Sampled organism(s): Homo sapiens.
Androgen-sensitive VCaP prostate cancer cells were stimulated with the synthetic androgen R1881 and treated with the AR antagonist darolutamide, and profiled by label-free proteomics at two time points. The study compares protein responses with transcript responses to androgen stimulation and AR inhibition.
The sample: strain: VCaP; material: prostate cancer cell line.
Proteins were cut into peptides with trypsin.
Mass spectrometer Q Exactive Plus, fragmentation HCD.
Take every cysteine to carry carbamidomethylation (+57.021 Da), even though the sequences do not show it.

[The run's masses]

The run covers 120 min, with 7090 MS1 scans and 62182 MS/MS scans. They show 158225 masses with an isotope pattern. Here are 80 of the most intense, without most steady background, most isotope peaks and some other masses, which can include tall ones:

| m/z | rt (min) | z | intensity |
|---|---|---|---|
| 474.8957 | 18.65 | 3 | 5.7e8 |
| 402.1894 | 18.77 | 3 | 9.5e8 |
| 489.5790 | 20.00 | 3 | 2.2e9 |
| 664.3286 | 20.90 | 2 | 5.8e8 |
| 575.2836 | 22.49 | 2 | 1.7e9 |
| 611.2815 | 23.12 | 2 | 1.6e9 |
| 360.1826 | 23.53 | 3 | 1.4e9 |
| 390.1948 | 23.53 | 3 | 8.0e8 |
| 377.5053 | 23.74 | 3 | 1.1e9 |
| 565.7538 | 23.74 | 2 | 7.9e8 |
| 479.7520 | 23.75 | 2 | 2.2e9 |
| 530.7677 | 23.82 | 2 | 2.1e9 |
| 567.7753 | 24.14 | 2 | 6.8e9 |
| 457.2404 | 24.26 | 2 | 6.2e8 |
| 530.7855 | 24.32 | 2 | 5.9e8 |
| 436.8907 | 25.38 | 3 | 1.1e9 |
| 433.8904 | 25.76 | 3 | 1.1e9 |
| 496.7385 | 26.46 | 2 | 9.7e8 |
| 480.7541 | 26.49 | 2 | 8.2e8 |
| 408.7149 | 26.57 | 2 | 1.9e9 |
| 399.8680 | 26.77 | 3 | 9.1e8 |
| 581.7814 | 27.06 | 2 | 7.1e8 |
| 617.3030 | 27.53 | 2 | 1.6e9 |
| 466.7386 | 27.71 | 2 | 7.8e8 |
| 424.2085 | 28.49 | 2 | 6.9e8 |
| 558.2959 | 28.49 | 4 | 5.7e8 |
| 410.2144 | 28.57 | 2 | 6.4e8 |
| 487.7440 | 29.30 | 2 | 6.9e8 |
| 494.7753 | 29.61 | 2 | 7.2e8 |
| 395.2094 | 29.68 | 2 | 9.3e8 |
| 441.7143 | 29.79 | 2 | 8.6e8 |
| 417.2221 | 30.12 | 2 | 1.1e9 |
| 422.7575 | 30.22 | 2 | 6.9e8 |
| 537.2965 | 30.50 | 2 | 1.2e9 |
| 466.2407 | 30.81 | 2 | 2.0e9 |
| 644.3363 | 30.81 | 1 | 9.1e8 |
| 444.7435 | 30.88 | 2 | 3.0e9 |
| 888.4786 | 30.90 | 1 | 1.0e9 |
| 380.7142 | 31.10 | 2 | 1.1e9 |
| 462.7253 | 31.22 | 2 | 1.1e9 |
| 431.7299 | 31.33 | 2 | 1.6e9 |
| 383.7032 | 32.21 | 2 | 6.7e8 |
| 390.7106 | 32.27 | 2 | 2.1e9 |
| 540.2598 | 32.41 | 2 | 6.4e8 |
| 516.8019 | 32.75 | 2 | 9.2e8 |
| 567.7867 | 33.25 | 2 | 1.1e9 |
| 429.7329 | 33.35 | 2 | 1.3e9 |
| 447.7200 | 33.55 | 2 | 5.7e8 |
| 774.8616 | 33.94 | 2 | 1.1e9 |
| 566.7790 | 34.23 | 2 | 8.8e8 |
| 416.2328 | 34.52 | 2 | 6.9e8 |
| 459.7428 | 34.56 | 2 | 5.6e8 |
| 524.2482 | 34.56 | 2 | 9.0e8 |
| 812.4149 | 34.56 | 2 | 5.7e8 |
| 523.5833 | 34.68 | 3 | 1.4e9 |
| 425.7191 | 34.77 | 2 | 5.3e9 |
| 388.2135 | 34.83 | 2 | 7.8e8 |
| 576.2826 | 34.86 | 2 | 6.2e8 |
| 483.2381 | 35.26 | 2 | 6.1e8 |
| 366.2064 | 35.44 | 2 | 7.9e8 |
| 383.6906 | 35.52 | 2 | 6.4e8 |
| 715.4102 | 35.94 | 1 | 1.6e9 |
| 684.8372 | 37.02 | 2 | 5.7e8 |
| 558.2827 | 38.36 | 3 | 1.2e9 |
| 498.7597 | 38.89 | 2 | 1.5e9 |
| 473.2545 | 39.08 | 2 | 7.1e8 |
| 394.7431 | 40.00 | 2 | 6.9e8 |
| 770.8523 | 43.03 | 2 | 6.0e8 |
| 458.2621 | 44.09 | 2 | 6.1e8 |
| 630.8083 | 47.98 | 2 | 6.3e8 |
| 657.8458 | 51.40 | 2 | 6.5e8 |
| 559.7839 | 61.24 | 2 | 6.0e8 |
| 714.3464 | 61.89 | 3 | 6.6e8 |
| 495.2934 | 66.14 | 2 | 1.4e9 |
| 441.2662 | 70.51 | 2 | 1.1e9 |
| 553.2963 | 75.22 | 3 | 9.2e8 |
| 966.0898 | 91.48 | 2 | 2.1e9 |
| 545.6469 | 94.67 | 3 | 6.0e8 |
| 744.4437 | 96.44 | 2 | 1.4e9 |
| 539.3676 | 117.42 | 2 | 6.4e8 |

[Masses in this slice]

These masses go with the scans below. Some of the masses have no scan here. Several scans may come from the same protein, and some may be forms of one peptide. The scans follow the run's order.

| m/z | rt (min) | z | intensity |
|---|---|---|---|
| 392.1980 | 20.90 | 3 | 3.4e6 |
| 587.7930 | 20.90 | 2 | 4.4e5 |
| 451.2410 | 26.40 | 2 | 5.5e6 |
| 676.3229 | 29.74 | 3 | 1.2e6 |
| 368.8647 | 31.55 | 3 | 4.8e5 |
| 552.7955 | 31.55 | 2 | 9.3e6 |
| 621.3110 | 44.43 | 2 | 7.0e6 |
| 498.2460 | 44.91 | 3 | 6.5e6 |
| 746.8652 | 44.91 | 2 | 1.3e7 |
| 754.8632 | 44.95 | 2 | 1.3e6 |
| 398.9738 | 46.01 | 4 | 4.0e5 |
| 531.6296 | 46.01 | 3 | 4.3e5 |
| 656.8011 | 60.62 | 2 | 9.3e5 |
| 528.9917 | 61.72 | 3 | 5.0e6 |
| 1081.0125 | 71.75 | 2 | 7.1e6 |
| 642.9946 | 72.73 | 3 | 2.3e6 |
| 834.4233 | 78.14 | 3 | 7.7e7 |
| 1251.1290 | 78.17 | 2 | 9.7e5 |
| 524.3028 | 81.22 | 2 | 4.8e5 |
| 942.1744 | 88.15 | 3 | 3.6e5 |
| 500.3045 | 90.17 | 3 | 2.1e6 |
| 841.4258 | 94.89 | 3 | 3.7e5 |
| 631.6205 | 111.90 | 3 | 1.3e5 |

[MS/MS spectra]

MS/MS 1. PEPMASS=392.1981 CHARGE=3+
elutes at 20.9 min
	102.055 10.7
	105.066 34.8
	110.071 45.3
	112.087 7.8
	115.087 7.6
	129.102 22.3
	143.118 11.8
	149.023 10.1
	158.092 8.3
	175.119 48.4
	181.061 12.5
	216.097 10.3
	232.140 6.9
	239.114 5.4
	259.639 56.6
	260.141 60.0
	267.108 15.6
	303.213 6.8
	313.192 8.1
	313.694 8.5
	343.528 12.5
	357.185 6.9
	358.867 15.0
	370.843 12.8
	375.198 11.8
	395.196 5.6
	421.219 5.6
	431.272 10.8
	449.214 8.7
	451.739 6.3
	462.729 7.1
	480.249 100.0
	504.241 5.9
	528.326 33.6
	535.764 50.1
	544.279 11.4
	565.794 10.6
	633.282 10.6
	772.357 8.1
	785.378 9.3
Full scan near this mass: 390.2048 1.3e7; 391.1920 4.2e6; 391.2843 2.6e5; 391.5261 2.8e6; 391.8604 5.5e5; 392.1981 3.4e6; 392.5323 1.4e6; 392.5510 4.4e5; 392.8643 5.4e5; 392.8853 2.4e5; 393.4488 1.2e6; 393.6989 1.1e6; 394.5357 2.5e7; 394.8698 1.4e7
Fragment assignments: 102.055: immonium E, 112.087: immonium R-NH3, 158.092: y1-NH3, 175.119: y1, 216.097: b2, 357.185: y3-H2O, 375.198: y3, 395.196: y6^2, 451.739: y7^2, 480.249: y8^2, 504.241: y4, 535.764: y9-NH3^2, 544.279: y9^2, 633.282: y5, 772.357: y6-NH3
Top hit: SQGLREEAER
Certainty: confident
Protein: Huntingtin-interacting protein 1-related protein (HIP1R, O75146)

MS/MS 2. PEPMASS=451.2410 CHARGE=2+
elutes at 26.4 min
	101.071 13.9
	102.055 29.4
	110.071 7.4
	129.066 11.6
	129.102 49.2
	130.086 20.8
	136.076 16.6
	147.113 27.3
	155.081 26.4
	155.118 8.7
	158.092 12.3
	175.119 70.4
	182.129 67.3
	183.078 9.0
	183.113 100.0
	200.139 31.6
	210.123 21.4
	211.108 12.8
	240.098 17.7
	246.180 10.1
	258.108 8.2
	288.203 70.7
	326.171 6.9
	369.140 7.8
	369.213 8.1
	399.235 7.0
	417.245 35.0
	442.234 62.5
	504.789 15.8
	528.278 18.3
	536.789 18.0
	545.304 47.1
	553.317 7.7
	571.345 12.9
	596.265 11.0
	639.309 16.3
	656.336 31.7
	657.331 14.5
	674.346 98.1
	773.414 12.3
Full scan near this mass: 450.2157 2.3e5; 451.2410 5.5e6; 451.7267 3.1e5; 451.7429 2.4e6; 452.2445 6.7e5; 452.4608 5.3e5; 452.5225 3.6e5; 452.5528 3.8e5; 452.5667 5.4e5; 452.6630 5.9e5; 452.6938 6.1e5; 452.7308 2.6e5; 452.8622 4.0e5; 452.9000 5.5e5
Fragment assignments: 101.071: a1, 102.055: immonium E, 158.092: y1-NH3, 175.119: y1, 200.139: a2, 210.123: b2-H2O, 211.108: b2-NH3, 240.098: int EQ-H2O, 258.108: int EQ, 288.203: y2, 399.235: y3-H2O, 417.245: y3, 442.234: precursor-H2O^2, 528.278: y4-NH3, 545.304: y4, 596.265: b5-H2O, 656.336: y5-H2O, 674.346: y5, 773.414: y6
Top hit: QVEQELR
Certainty: confident
Protein: Macoilin (MACO1, Q8N5G2)

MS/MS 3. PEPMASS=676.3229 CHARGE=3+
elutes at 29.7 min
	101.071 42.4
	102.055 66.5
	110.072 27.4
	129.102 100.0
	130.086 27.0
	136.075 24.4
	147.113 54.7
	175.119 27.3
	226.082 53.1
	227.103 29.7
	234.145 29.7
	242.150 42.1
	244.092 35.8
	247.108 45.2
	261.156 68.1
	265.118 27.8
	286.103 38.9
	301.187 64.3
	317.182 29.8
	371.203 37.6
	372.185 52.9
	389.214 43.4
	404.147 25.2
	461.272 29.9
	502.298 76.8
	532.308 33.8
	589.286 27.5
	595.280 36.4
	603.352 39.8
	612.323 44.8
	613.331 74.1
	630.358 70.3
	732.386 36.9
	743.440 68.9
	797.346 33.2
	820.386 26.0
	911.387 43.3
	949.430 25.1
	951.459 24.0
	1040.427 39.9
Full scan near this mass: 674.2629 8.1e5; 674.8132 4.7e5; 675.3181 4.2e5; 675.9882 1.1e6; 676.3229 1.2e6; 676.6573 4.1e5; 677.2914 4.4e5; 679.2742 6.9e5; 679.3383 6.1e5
Fragment assignments: none
Top hit: no peptide assigned

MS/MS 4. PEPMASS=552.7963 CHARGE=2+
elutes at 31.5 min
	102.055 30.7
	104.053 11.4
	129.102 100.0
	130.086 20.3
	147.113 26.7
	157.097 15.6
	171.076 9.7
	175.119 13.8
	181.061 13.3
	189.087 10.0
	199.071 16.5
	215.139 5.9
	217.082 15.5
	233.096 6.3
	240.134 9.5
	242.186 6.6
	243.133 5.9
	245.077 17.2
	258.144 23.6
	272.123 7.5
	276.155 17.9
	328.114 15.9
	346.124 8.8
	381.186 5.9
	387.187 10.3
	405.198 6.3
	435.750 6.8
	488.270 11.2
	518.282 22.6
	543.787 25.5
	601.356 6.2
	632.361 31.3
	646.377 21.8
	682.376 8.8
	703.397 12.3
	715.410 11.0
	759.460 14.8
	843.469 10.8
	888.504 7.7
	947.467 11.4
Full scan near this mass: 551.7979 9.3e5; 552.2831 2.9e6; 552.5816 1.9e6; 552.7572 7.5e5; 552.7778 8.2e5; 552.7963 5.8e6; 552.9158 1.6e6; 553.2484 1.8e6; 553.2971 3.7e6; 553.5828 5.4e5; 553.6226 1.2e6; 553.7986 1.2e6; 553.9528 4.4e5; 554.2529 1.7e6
Fragment assignments: 102.055: a1, 129.102: y1-H2O, 130.086: y1-NH3, 147.113: y1, 189.087: a2, 199.071: b2-H2O, 215.139: int EL-CO, 217.082: b2, 242.186: int LK, 243.133: int EL, 258.144: y2-H2O, 276.155: y2, 328.114: b3-H2O, 346.124: b3, 387.187: y3-H2O, 405.198: y3, 435.750: y7-H2O^2, 488.270: y8^2, 518.282: y4, 543.787: precursor-H2O^2, 646.377: y5, 682.376: b6-H2O, 759.460: y6, 888.504: y7
Top hit: ESELKLEEK
Certainty: confident
Protein: Huntingtin-interacting protein 1-related protein (HIP1R, O75146)

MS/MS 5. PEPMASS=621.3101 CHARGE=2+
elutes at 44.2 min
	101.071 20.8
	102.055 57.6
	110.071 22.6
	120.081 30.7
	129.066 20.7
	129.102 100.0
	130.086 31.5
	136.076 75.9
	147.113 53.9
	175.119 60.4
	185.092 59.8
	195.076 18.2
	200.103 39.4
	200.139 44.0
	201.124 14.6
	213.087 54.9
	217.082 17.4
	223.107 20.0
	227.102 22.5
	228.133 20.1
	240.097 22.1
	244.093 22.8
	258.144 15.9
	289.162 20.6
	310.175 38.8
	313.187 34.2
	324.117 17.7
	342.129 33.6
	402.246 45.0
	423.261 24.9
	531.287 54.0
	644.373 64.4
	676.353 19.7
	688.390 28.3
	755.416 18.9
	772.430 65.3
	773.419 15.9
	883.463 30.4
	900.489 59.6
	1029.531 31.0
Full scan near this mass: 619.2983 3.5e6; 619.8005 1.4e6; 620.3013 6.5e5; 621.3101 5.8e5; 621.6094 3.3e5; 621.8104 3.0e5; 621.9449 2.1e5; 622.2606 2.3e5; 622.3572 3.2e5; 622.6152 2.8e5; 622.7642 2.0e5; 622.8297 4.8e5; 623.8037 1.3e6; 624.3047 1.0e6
Fragment assignments: 101.071: immonium Q, 102.055: immonium E, 175.119: y1, 185.092: a2, 195.076: b2-H2O, 200.139: int LN-CO, 213.087: b2, 227.102: int PE, 228.133: int LN, 289.162: y2, 324.117: b3-H2O, 342.129: b3, 402.246: y3, 531.287: y4, 644.373: y5, 772.430: y6, 883.463: y7-NH3, 900.489: y7, 1029.531: y8
Top hit: DPEQQLELNR
Certainty: confident
Protein: Protein TMEPAI (PMEPA1, Q969W9)

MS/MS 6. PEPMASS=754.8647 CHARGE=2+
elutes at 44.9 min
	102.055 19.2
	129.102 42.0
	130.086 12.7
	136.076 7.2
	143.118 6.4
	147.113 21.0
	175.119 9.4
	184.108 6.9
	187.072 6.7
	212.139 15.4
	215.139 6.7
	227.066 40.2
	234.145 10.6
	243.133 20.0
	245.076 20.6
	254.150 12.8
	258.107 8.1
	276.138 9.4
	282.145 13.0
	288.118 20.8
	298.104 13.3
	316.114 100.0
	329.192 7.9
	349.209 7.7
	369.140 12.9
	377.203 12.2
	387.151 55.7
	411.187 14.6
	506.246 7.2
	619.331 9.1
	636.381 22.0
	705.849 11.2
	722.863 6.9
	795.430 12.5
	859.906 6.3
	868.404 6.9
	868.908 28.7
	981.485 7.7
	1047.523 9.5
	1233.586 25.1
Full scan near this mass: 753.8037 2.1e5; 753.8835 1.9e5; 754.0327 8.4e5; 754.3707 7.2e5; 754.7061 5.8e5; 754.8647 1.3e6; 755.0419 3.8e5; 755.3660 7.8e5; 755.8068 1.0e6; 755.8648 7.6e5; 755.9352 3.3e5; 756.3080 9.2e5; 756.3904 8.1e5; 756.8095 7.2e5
Fragment assignments: 102.055: immonium E, 129.102: y1-H2O, 130.086: y1-NH3, 147.113: y1, 212.139: b2-CH4SO, 276.138: b2, 377.203: y3, 506.246: y4, 619.331: y5, 722.863: precursor-CH4SO^2, 1047.523: y9
Top hit: M(ox)KGEAEDILETEK
Certainty: confident
Protein: Plasminogen receptor (KT) (PLGRKT, Q9HBL7)

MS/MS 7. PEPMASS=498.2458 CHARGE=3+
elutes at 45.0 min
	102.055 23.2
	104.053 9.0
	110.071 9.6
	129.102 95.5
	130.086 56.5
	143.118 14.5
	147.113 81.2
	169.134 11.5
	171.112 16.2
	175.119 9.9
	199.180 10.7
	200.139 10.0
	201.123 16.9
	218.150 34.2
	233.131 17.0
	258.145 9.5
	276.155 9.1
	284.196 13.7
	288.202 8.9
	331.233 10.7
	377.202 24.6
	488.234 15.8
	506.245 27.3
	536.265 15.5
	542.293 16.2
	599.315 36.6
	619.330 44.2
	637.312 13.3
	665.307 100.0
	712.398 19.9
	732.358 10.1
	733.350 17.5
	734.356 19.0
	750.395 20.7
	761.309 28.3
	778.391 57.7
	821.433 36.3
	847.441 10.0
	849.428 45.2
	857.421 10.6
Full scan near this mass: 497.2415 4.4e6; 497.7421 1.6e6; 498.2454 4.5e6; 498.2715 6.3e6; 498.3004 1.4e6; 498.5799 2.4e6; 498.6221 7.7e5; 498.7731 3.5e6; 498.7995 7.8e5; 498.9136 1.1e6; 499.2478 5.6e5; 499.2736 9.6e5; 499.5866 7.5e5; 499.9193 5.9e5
Compared with scan 6, this peptide measures about 16.00 Da lighter. The peaks in common include that scan's y1, y3, y4 and y5.
Fragment assignments: 102.055: immonium E, 104.053: immonium M, 129.102: y1-H2O, 130.086: y1-NH3, 147.113: y1, 258.145: y2-H2O, 276.155: y2, 377.202: y3, 488.234: y4-H2O, 506.245: y4, 619.330: y5, 761.309: b7, 847.441: y7
Top hit: MKGEAEDILETEK
Certainty: confident
Protein: Plasminogen receptor (KT) (PLGRKT, Q9HBL7)
Likely interfering peptide: RFTMELAK (2+, m/z 498.27): 218.150: y2, 331.233: y3, 536.265: b4, 665.307: b5, 778.391: b6, 849.428: b7

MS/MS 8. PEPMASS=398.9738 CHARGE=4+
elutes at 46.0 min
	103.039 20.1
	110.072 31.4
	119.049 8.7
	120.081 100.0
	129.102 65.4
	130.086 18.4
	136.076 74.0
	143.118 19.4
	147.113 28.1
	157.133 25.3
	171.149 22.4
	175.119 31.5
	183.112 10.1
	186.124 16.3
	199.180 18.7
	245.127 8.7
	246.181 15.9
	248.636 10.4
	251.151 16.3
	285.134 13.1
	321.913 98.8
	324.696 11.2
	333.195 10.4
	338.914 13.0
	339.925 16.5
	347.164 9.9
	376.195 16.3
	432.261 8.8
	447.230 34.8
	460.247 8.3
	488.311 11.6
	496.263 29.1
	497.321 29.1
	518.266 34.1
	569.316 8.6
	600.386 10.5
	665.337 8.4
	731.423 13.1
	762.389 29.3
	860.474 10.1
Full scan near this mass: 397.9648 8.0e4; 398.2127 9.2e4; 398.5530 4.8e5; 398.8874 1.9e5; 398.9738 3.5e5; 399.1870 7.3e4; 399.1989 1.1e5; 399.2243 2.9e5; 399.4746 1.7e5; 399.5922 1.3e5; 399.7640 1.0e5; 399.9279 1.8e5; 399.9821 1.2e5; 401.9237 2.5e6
Fragment assignments: 110.072: immonium H, 120.081: immonium F, 129.102: y1-H2O, 130.086: y1-NH3, 147.113: y1, 171.149: a2, 497.321: y4, 731.423: y6, 860.474: y7
Top hit: VVFHLHESFPRPK
Certainty: fairly confident
Protein: Protein AF-9 (MLLT3, P42568)

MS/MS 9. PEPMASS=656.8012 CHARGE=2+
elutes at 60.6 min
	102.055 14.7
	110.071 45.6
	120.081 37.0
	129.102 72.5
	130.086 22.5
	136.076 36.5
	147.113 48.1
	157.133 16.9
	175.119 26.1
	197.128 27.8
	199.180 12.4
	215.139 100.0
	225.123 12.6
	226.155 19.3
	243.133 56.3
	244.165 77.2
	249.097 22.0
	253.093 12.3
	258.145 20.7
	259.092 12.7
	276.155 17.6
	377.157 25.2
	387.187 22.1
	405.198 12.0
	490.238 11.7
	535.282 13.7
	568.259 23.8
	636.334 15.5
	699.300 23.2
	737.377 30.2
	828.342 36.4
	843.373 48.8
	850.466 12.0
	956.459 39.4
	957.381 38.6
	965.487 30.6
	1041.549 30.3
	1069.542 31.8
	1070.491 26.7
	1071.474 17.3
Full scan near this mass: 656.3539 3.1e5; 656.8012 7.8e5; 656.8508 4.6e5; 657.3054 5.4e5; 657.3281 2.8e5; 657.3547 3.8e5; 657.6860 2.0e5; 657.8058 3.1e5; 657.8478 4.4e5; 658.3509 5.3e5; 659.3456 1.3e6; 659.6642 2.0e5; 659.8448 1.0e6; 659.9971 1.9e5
Fragment assignments: 102.055: a1, 129.102: y1-H2O, 130.086: y1-NH3, 136.076: immonium Y, 147.113: y1, 215.139: a2, 225.123: b2-H2O, 243.133: b2, 258.145: y2-H2O, 259.092: int EE, 276.155: y2, 387.187: y3-H2O, 405.198: y3, 568.259: y4, 699.300: y5, 828.342: y6, 957.381: y7
Top hit: ELLEEMYEEK
Certainty: confident
Protein: Kinesin-like protein KIF20A (KIF20A, O95235)

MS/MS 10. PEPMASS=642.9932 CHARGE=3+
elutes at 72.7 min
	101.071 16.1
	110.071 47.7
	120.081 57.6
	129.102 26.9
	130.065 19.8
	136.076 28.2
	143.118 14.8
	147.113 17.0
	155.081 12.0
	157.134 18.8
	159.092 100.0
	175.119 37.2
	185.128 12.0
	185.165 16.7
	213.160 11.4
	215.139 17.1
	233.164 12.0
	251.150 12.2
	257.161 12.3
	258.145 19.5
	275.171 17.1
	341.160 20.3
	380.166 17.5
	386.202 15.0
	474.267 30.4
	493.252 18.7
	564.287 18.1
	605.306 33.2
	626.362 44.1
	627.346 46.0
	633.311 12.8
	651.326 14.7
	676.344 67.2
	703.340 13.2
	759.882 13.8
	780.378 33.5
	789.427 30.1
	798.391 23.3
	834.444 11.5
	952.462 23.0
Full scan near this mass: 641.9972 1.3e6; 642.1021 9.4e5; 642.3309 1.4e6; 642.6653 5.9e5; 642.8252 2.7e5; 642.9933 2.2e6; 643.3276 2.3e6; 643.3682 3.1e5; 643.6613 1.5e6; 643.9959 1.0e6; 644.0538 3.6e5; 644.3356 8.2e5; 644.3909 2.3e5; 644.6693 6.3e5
Fragment assignments: 101.071: immonium Q, 110.071: immonium H, 120.081: immonium F, 129.102: y1-H2O, 147.113: y1, 155.081: int PG, 157.134: int LA-CO, 159.092: immonium W, 185.128: int LA, 251.150: int HL, 257.161: y2-H2O, 258.145: y2-NH3, 275.171: y2, 341.160: int PGW, 380.166: b3, 386.202: y3-NH3, 474.267: y4, 493.252: b4, 564.287: b5, 605.306: y5, 633.311: b6-H2O, 651.326: b6, 676.344: y6, 780.378: b7-H2O, 789.427: y7, 798.391: b7, 952.462: b9
Top hit: NQHLASFPGWLAMAQQK
Certainty: confident
Protein: FYVE and coiled-coil domain-containing protein 1 (FYCO1, Q9BQS8)

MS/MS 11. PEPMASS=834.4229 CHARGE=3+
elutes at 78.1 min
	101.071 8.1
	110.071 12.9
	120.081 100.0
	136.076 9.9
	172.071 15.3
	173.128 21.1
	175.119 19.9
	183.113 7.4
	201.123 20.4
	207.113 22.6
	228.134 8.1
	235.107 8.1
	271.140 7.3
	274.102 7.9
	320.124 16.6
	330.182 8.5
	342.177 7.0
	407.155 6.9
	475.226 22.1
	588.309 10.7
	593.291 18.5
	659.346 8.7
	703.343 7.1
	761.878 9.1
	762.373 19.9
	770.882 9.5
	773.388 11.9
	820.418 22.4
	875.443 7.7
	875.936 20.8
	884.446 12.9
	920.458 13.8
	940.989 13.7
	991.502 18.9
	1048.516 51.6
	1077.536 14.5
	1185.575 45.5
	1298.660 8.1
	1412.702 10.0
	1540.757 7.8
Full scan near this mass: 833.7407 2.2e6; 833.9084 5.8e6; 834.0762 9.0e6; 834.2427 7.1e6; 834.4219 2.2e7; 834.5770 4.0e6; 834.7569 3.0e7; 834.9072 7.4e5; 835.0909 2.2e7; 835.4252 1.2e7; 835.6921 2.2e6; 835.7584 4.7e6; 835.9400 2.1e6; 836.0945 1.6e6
Fragment assignments: 101.071: immonium Q, 110.071: immonium H, 120.081: immonium F, 173.128: a2, 175.119: y1, 183.113: b2-H2O, 201.123: b2, 207.113: int SF-CO, 228.134: int QV, 235.107: int SF, 274.102: int GDT, 320.124: int FGD, 342.177: int VQN, 407.155: int SFGD, 475.226: y5, 588.309: y6, 593.291: y12^2, 659.346: y7, 761.878: y15-H2O^2, 762.373: y15-NH3^2, 770.882: y15^2, 773.388: y8, 820.418: y16^2, 875.443: y17-H2O^2, 875.936: y17-NH3^2, 884.446: y17^2, 920.458: y9, 940.989: y18^2, 991.502: y10, 1048.516: y11, 1077.536: y21^2, 1185.575: y12, 1298.660: y13, 1412.702: y14, 1540.757: y15
Top hit: LSFGDTLQVQNIHGAFNALGGADR
Certainty: confident
Protein: Endoplasmic reticulum-Golgi intermediate compartment protein 1 (ERGIC1, Q969X5)

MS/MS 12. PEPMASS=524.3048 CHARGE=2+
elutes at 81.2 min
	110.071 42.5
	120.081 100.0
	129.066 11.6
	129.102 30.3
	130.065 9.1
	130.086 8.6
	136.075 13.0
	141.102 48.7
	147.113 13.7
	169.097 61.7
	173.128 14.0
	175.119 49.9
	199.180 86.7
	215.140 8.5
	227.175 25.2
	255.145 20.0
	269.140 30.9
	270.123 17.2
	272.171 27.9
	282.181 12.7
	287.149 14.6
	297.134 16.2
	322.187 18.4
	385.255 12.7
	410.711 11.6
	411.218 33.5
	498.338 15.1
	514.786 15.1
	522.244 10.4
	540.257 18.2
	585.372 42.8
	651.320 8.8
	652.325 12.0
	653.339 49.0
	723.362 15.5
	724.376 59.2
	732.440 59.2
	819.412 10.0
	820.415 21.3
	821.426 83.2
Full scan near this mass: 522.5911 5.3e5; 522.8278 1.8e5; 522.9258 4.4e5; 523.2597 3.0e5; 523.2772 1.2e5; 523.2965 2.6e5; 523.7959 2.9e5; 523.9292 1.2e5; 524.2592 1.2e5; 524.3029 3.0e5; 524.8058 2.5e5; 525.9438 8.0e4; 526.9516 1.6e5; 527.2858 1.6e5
Fragment assignments: 120.081: immonium F, 141.102: int PA-CO, 169.097: int PA, 175.119: y1, 199.180: a2, 227.175: b2, 282.181: int IPA, 322.187: y2, 411.218: y6^2, 522.244: y3-H2O, 540.257: y3, 653.339: y4, 724.376: y5, 821.426: y6
Top hit: IIPAIW(diox)FR
Certainty: fairly confident
Protein: Endoplasmic reticulum-Golgi intermediate compartment protein 1 (ERGIC1, Q969X5)

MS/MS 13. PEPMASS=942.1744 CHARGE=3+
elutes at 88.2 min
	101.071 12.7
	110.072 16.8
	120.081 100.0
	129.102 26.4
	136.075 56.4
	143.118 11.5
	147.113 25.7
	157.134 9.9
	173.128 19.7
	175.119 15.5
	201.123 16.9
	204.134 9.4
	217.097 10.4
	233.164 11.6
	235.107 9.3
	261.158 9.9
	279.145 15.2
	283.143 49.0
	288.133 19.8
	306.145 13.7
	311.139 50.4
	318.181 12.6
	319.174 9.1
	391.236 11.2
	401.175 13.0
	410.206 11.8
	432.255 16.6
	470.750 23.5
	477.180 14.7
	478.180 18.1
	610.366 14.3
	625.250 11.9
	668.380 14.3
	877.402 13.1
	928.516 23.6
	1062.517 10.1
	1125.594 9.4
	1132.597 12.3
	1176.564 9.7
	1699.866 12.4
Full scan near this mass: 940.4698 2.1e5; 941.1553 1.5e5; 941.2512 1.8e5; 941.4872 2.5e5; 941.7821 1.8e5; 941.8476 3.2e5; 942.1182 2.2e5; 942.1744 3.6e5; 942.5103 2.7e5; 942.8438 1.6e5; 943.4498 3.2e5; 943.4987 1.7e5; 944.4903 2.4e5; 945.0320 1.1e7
Fragment assignments: 101.071: immonium Q, 110.072: immonium H, 120.081: immonium F, 129.102: y1-H2O, 147.113: y1, 204.134: y3^2, 217.097: b2-H2O, 235.107: b2, 288.133: b3-H2O, 306.145: b3, 318.181: int LGF, 928.516: y8, 1125.594: b11, 1132.597: y10
Top hit: FSAIASQLVHAPPMQLGFPSLHSFIK selected as M+1
Certainty: leaning
Alternatives: FSAIASQLVHAPPMQ(deam)LGFPSLHSFIK, doubtful
Protein: Kinesin-like protein KIF20A (KIF20A, O95235)

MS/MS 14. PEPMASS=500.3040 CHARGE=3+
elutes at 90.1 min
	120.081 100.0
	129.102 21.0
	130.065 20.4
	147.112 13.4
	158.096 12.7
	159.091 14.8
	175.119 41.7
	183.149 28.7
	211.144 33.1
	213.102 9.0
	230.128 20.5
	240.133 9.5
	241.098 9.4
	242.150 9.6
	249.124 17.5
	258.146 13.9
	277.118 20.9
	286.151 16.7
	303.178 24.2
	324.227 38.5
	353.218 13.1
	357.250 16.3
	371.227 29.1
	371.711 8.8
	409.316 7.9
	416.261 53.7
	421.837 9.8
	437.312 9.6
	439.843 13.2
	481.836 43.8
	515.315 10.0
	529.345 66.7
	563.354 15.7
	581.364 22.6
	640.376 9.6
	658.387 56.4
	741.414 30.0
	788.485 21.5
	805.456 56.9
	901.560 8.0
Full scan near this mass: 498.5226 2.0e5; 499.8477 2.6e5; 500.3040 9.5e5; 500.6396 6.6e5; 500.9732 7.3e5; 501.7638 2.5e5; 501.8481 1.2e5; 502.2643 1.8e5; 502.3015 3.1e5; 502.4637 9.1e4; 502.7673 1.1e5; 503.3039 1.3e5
Fragment assignments: 120.081: immonium F, 175.119: y1, 183.149: int PL-CO, 211.144: int PL, 240.133: b2-H2O, 242.150: int LQ, 249.124: int FE-CO, 258.146: b2, 277.118: int FE, 286.151: y2-NH3, 303.178: y2, 324.227: int PLL, 416.261: y3, 437.312: int PLLI, 529.345: y4, 563.354: b5-H2O, 581.364: b5, 640.376: y5-H2O, 658.387: y5, 805.456: y6
Top hit: EKPLLIFEILQR
Certainty: fairly confident
Protein: RNA polymerase II-associated protein 3 (RPAP3, Q9H6T3)

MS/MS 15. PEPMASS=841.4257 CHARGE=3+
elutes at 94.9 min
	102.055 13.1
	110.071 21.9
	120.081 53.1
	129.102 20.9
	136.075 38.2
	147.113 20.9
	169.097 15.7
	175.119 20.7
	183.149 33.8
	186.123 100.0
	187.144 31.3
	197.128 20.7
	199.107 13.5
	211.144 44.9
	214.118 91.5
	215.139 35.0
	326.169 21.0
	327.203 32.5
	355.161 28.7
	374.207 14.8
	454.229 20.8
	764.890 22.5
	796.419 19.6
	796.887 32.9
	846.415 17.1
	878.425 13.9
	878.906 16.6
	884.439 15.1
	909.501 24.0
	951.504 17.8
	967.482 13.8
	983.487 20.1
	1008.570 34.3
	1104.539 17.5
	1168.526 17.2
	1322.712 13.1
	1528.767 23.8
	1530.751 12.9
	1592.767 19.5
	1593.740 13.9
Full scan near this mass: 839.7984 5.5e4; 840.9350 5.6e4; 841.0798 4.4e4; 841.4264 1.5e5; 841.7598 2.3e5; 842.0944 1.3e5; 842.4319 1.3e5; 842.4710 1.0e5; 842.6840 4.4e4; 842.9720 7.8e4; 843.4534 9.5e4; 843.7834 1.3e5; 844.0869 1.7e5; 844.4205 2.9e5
Fragment assignments: 102.055: immonium E, 110.071: immonium H, 120.081: immonium F, 136.075: immonium Y, 175.119: y1, 183.149: int PI-CO, 186.123: a2, 187.144: int IT-CO, 197.128: int IT-H2O, 211.144: int PI, 214.118: b2, 215.139: int IT, 326.169: int PEV, 327.203: b3, 374.207: int PIY, 764.890: y13-CH4SO^2, 796.887: y13^2, 846.415: y14-CH4SO^2, 878.425: y14^2, 884.439: y7, 967.482: y8-CH4SO, 983.487: y16^2, 1104.539: y9-CH4SO, 1168.526: y9, 1528.767: y13-CH4SO, 1592.767: y13
Top hit: NVITEPIYPEVVHM(ox)FAVNMFR
Certainty: fairly confident
Protein: Serine/threonine-protein phosphatase 2A 56 kDa regulatory subunit gamma isoform (PPP2R5C, Q13362)

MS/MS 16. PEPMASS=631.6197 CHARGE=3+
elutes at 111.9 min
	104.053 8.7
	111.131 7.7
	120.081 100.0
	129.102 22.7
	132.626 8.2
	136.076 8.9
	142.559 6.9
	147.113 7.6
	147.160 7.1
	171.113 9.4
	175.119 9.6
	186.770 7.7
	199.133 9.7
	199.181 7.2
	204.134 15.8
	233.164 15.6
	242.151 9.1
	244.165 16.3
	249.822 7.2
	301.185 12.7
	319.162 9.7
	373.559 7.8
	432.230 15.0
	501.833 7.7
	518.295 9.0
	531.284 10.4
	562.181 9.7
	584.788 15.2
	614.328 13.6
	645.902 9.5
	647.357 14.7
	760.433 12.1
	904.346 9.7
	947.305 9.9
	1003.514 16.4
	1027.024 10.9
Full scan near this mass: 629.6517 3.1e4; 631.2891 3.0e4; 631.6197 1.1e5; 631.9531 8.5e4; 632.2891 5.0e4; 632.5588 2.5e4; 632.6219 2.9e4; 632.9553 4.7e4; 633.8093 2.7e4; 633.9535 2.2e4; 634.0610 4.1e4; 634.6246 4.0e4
Fragment assignments: none
Top hit: none found

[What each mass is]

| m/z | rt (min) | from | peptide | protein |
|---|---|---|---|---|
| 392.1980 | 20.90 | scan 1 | SQGLREEAER | HIP1R |
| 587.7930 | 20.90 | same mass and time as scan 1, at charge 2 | SQGLREEAER | HIP1R |
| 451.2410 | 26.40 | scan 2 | QVEQELR | MACO1 |
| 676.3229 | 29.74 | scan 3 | unlabelled | - |
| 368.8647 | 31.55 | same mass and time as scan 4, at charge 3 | ESELKLEEK | HIP1R |
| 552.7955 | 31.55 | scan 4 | ESELKLEEK | HIP1R |
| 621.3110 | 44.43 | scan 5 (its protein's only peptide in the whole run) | DPEQQLELNR | PMEPA1 (rests on one peptide) |
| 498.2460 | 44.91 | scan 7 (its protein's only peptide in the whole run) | MKGEAEDILETEK | PLGRKT (rests on one peptide) |
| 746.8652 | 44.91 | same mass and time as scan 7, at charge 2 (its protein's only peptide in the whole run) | MKGEAEDILETEK | PLGRKT (rests on one peptide) |
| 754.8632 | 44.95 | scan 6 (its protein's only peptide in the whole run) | M(ox)KGEAEDILETEK | PLGRKT (rests on one peptide) |
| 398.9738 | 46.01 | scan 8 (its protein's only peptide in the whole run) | VVFHLHESFPRPK | MLLT3 (rests on one peptide) |
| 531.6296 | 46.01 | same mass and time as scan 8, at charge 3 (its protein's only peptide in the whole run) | VVFHLHESFPRPK | MLLT3 (rests on one peptide) |
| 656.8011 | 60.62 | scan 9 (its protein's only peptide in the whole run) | ELLEEMYEEK | KIF20A (rests on one peptide) |
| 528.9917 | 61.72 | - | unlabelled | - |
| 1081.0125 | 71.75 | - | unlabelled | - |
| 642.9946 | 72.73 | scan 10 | NQHLASFPGWLAMAQQK | FYCO1 |
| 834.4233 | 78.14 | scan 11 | LSFGDTLQVQNIHGAFNALGGADR | ERGIC1 |
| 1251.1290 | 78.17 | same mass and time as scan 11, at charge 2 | LSFGDTLQVQNIHGAFNALGGADR | ERGIC1 |
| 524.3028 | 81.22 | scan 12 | IIPAIW(diox)FR | ERGIC1 |
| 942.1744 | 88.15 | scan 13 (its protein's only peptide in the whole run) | FSAIASQLVHAPPMQLGFPSLHSFIK selected as M+1 (uncertain) | KIF20A (rests on one peptide) |
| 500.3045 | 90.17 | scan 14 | EKPLLIFEILQR | RPAP3 |
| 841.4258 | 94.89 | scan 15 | NVITEPIYPEVVHM(ox)FAVNMFR | PPP2R5C |
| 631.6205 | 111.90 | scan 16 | unlabelled | - |

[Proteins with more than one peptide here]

- Scans 1 and 4: 2 peptides of Huntingtin-interacting protein 1-related protein (HIP1R, O75146). These scans cover residues 429-438 and 502-510 of its 1068 residues.
- Scans 9 and 13: 2 peptides of Kinesin-like protein KIF20A (KIF20A, O95235). These scans cover residues 500-525 and 616-625 of its 890 residues.
- Scans 11 and 12: 2 peptides of Endoplasmic reticulum-Golgi intermediate compartment protein 1 (ERGIC1, Q969X5). These scans cover residues 153-176 and 225-232 of its 290 residues.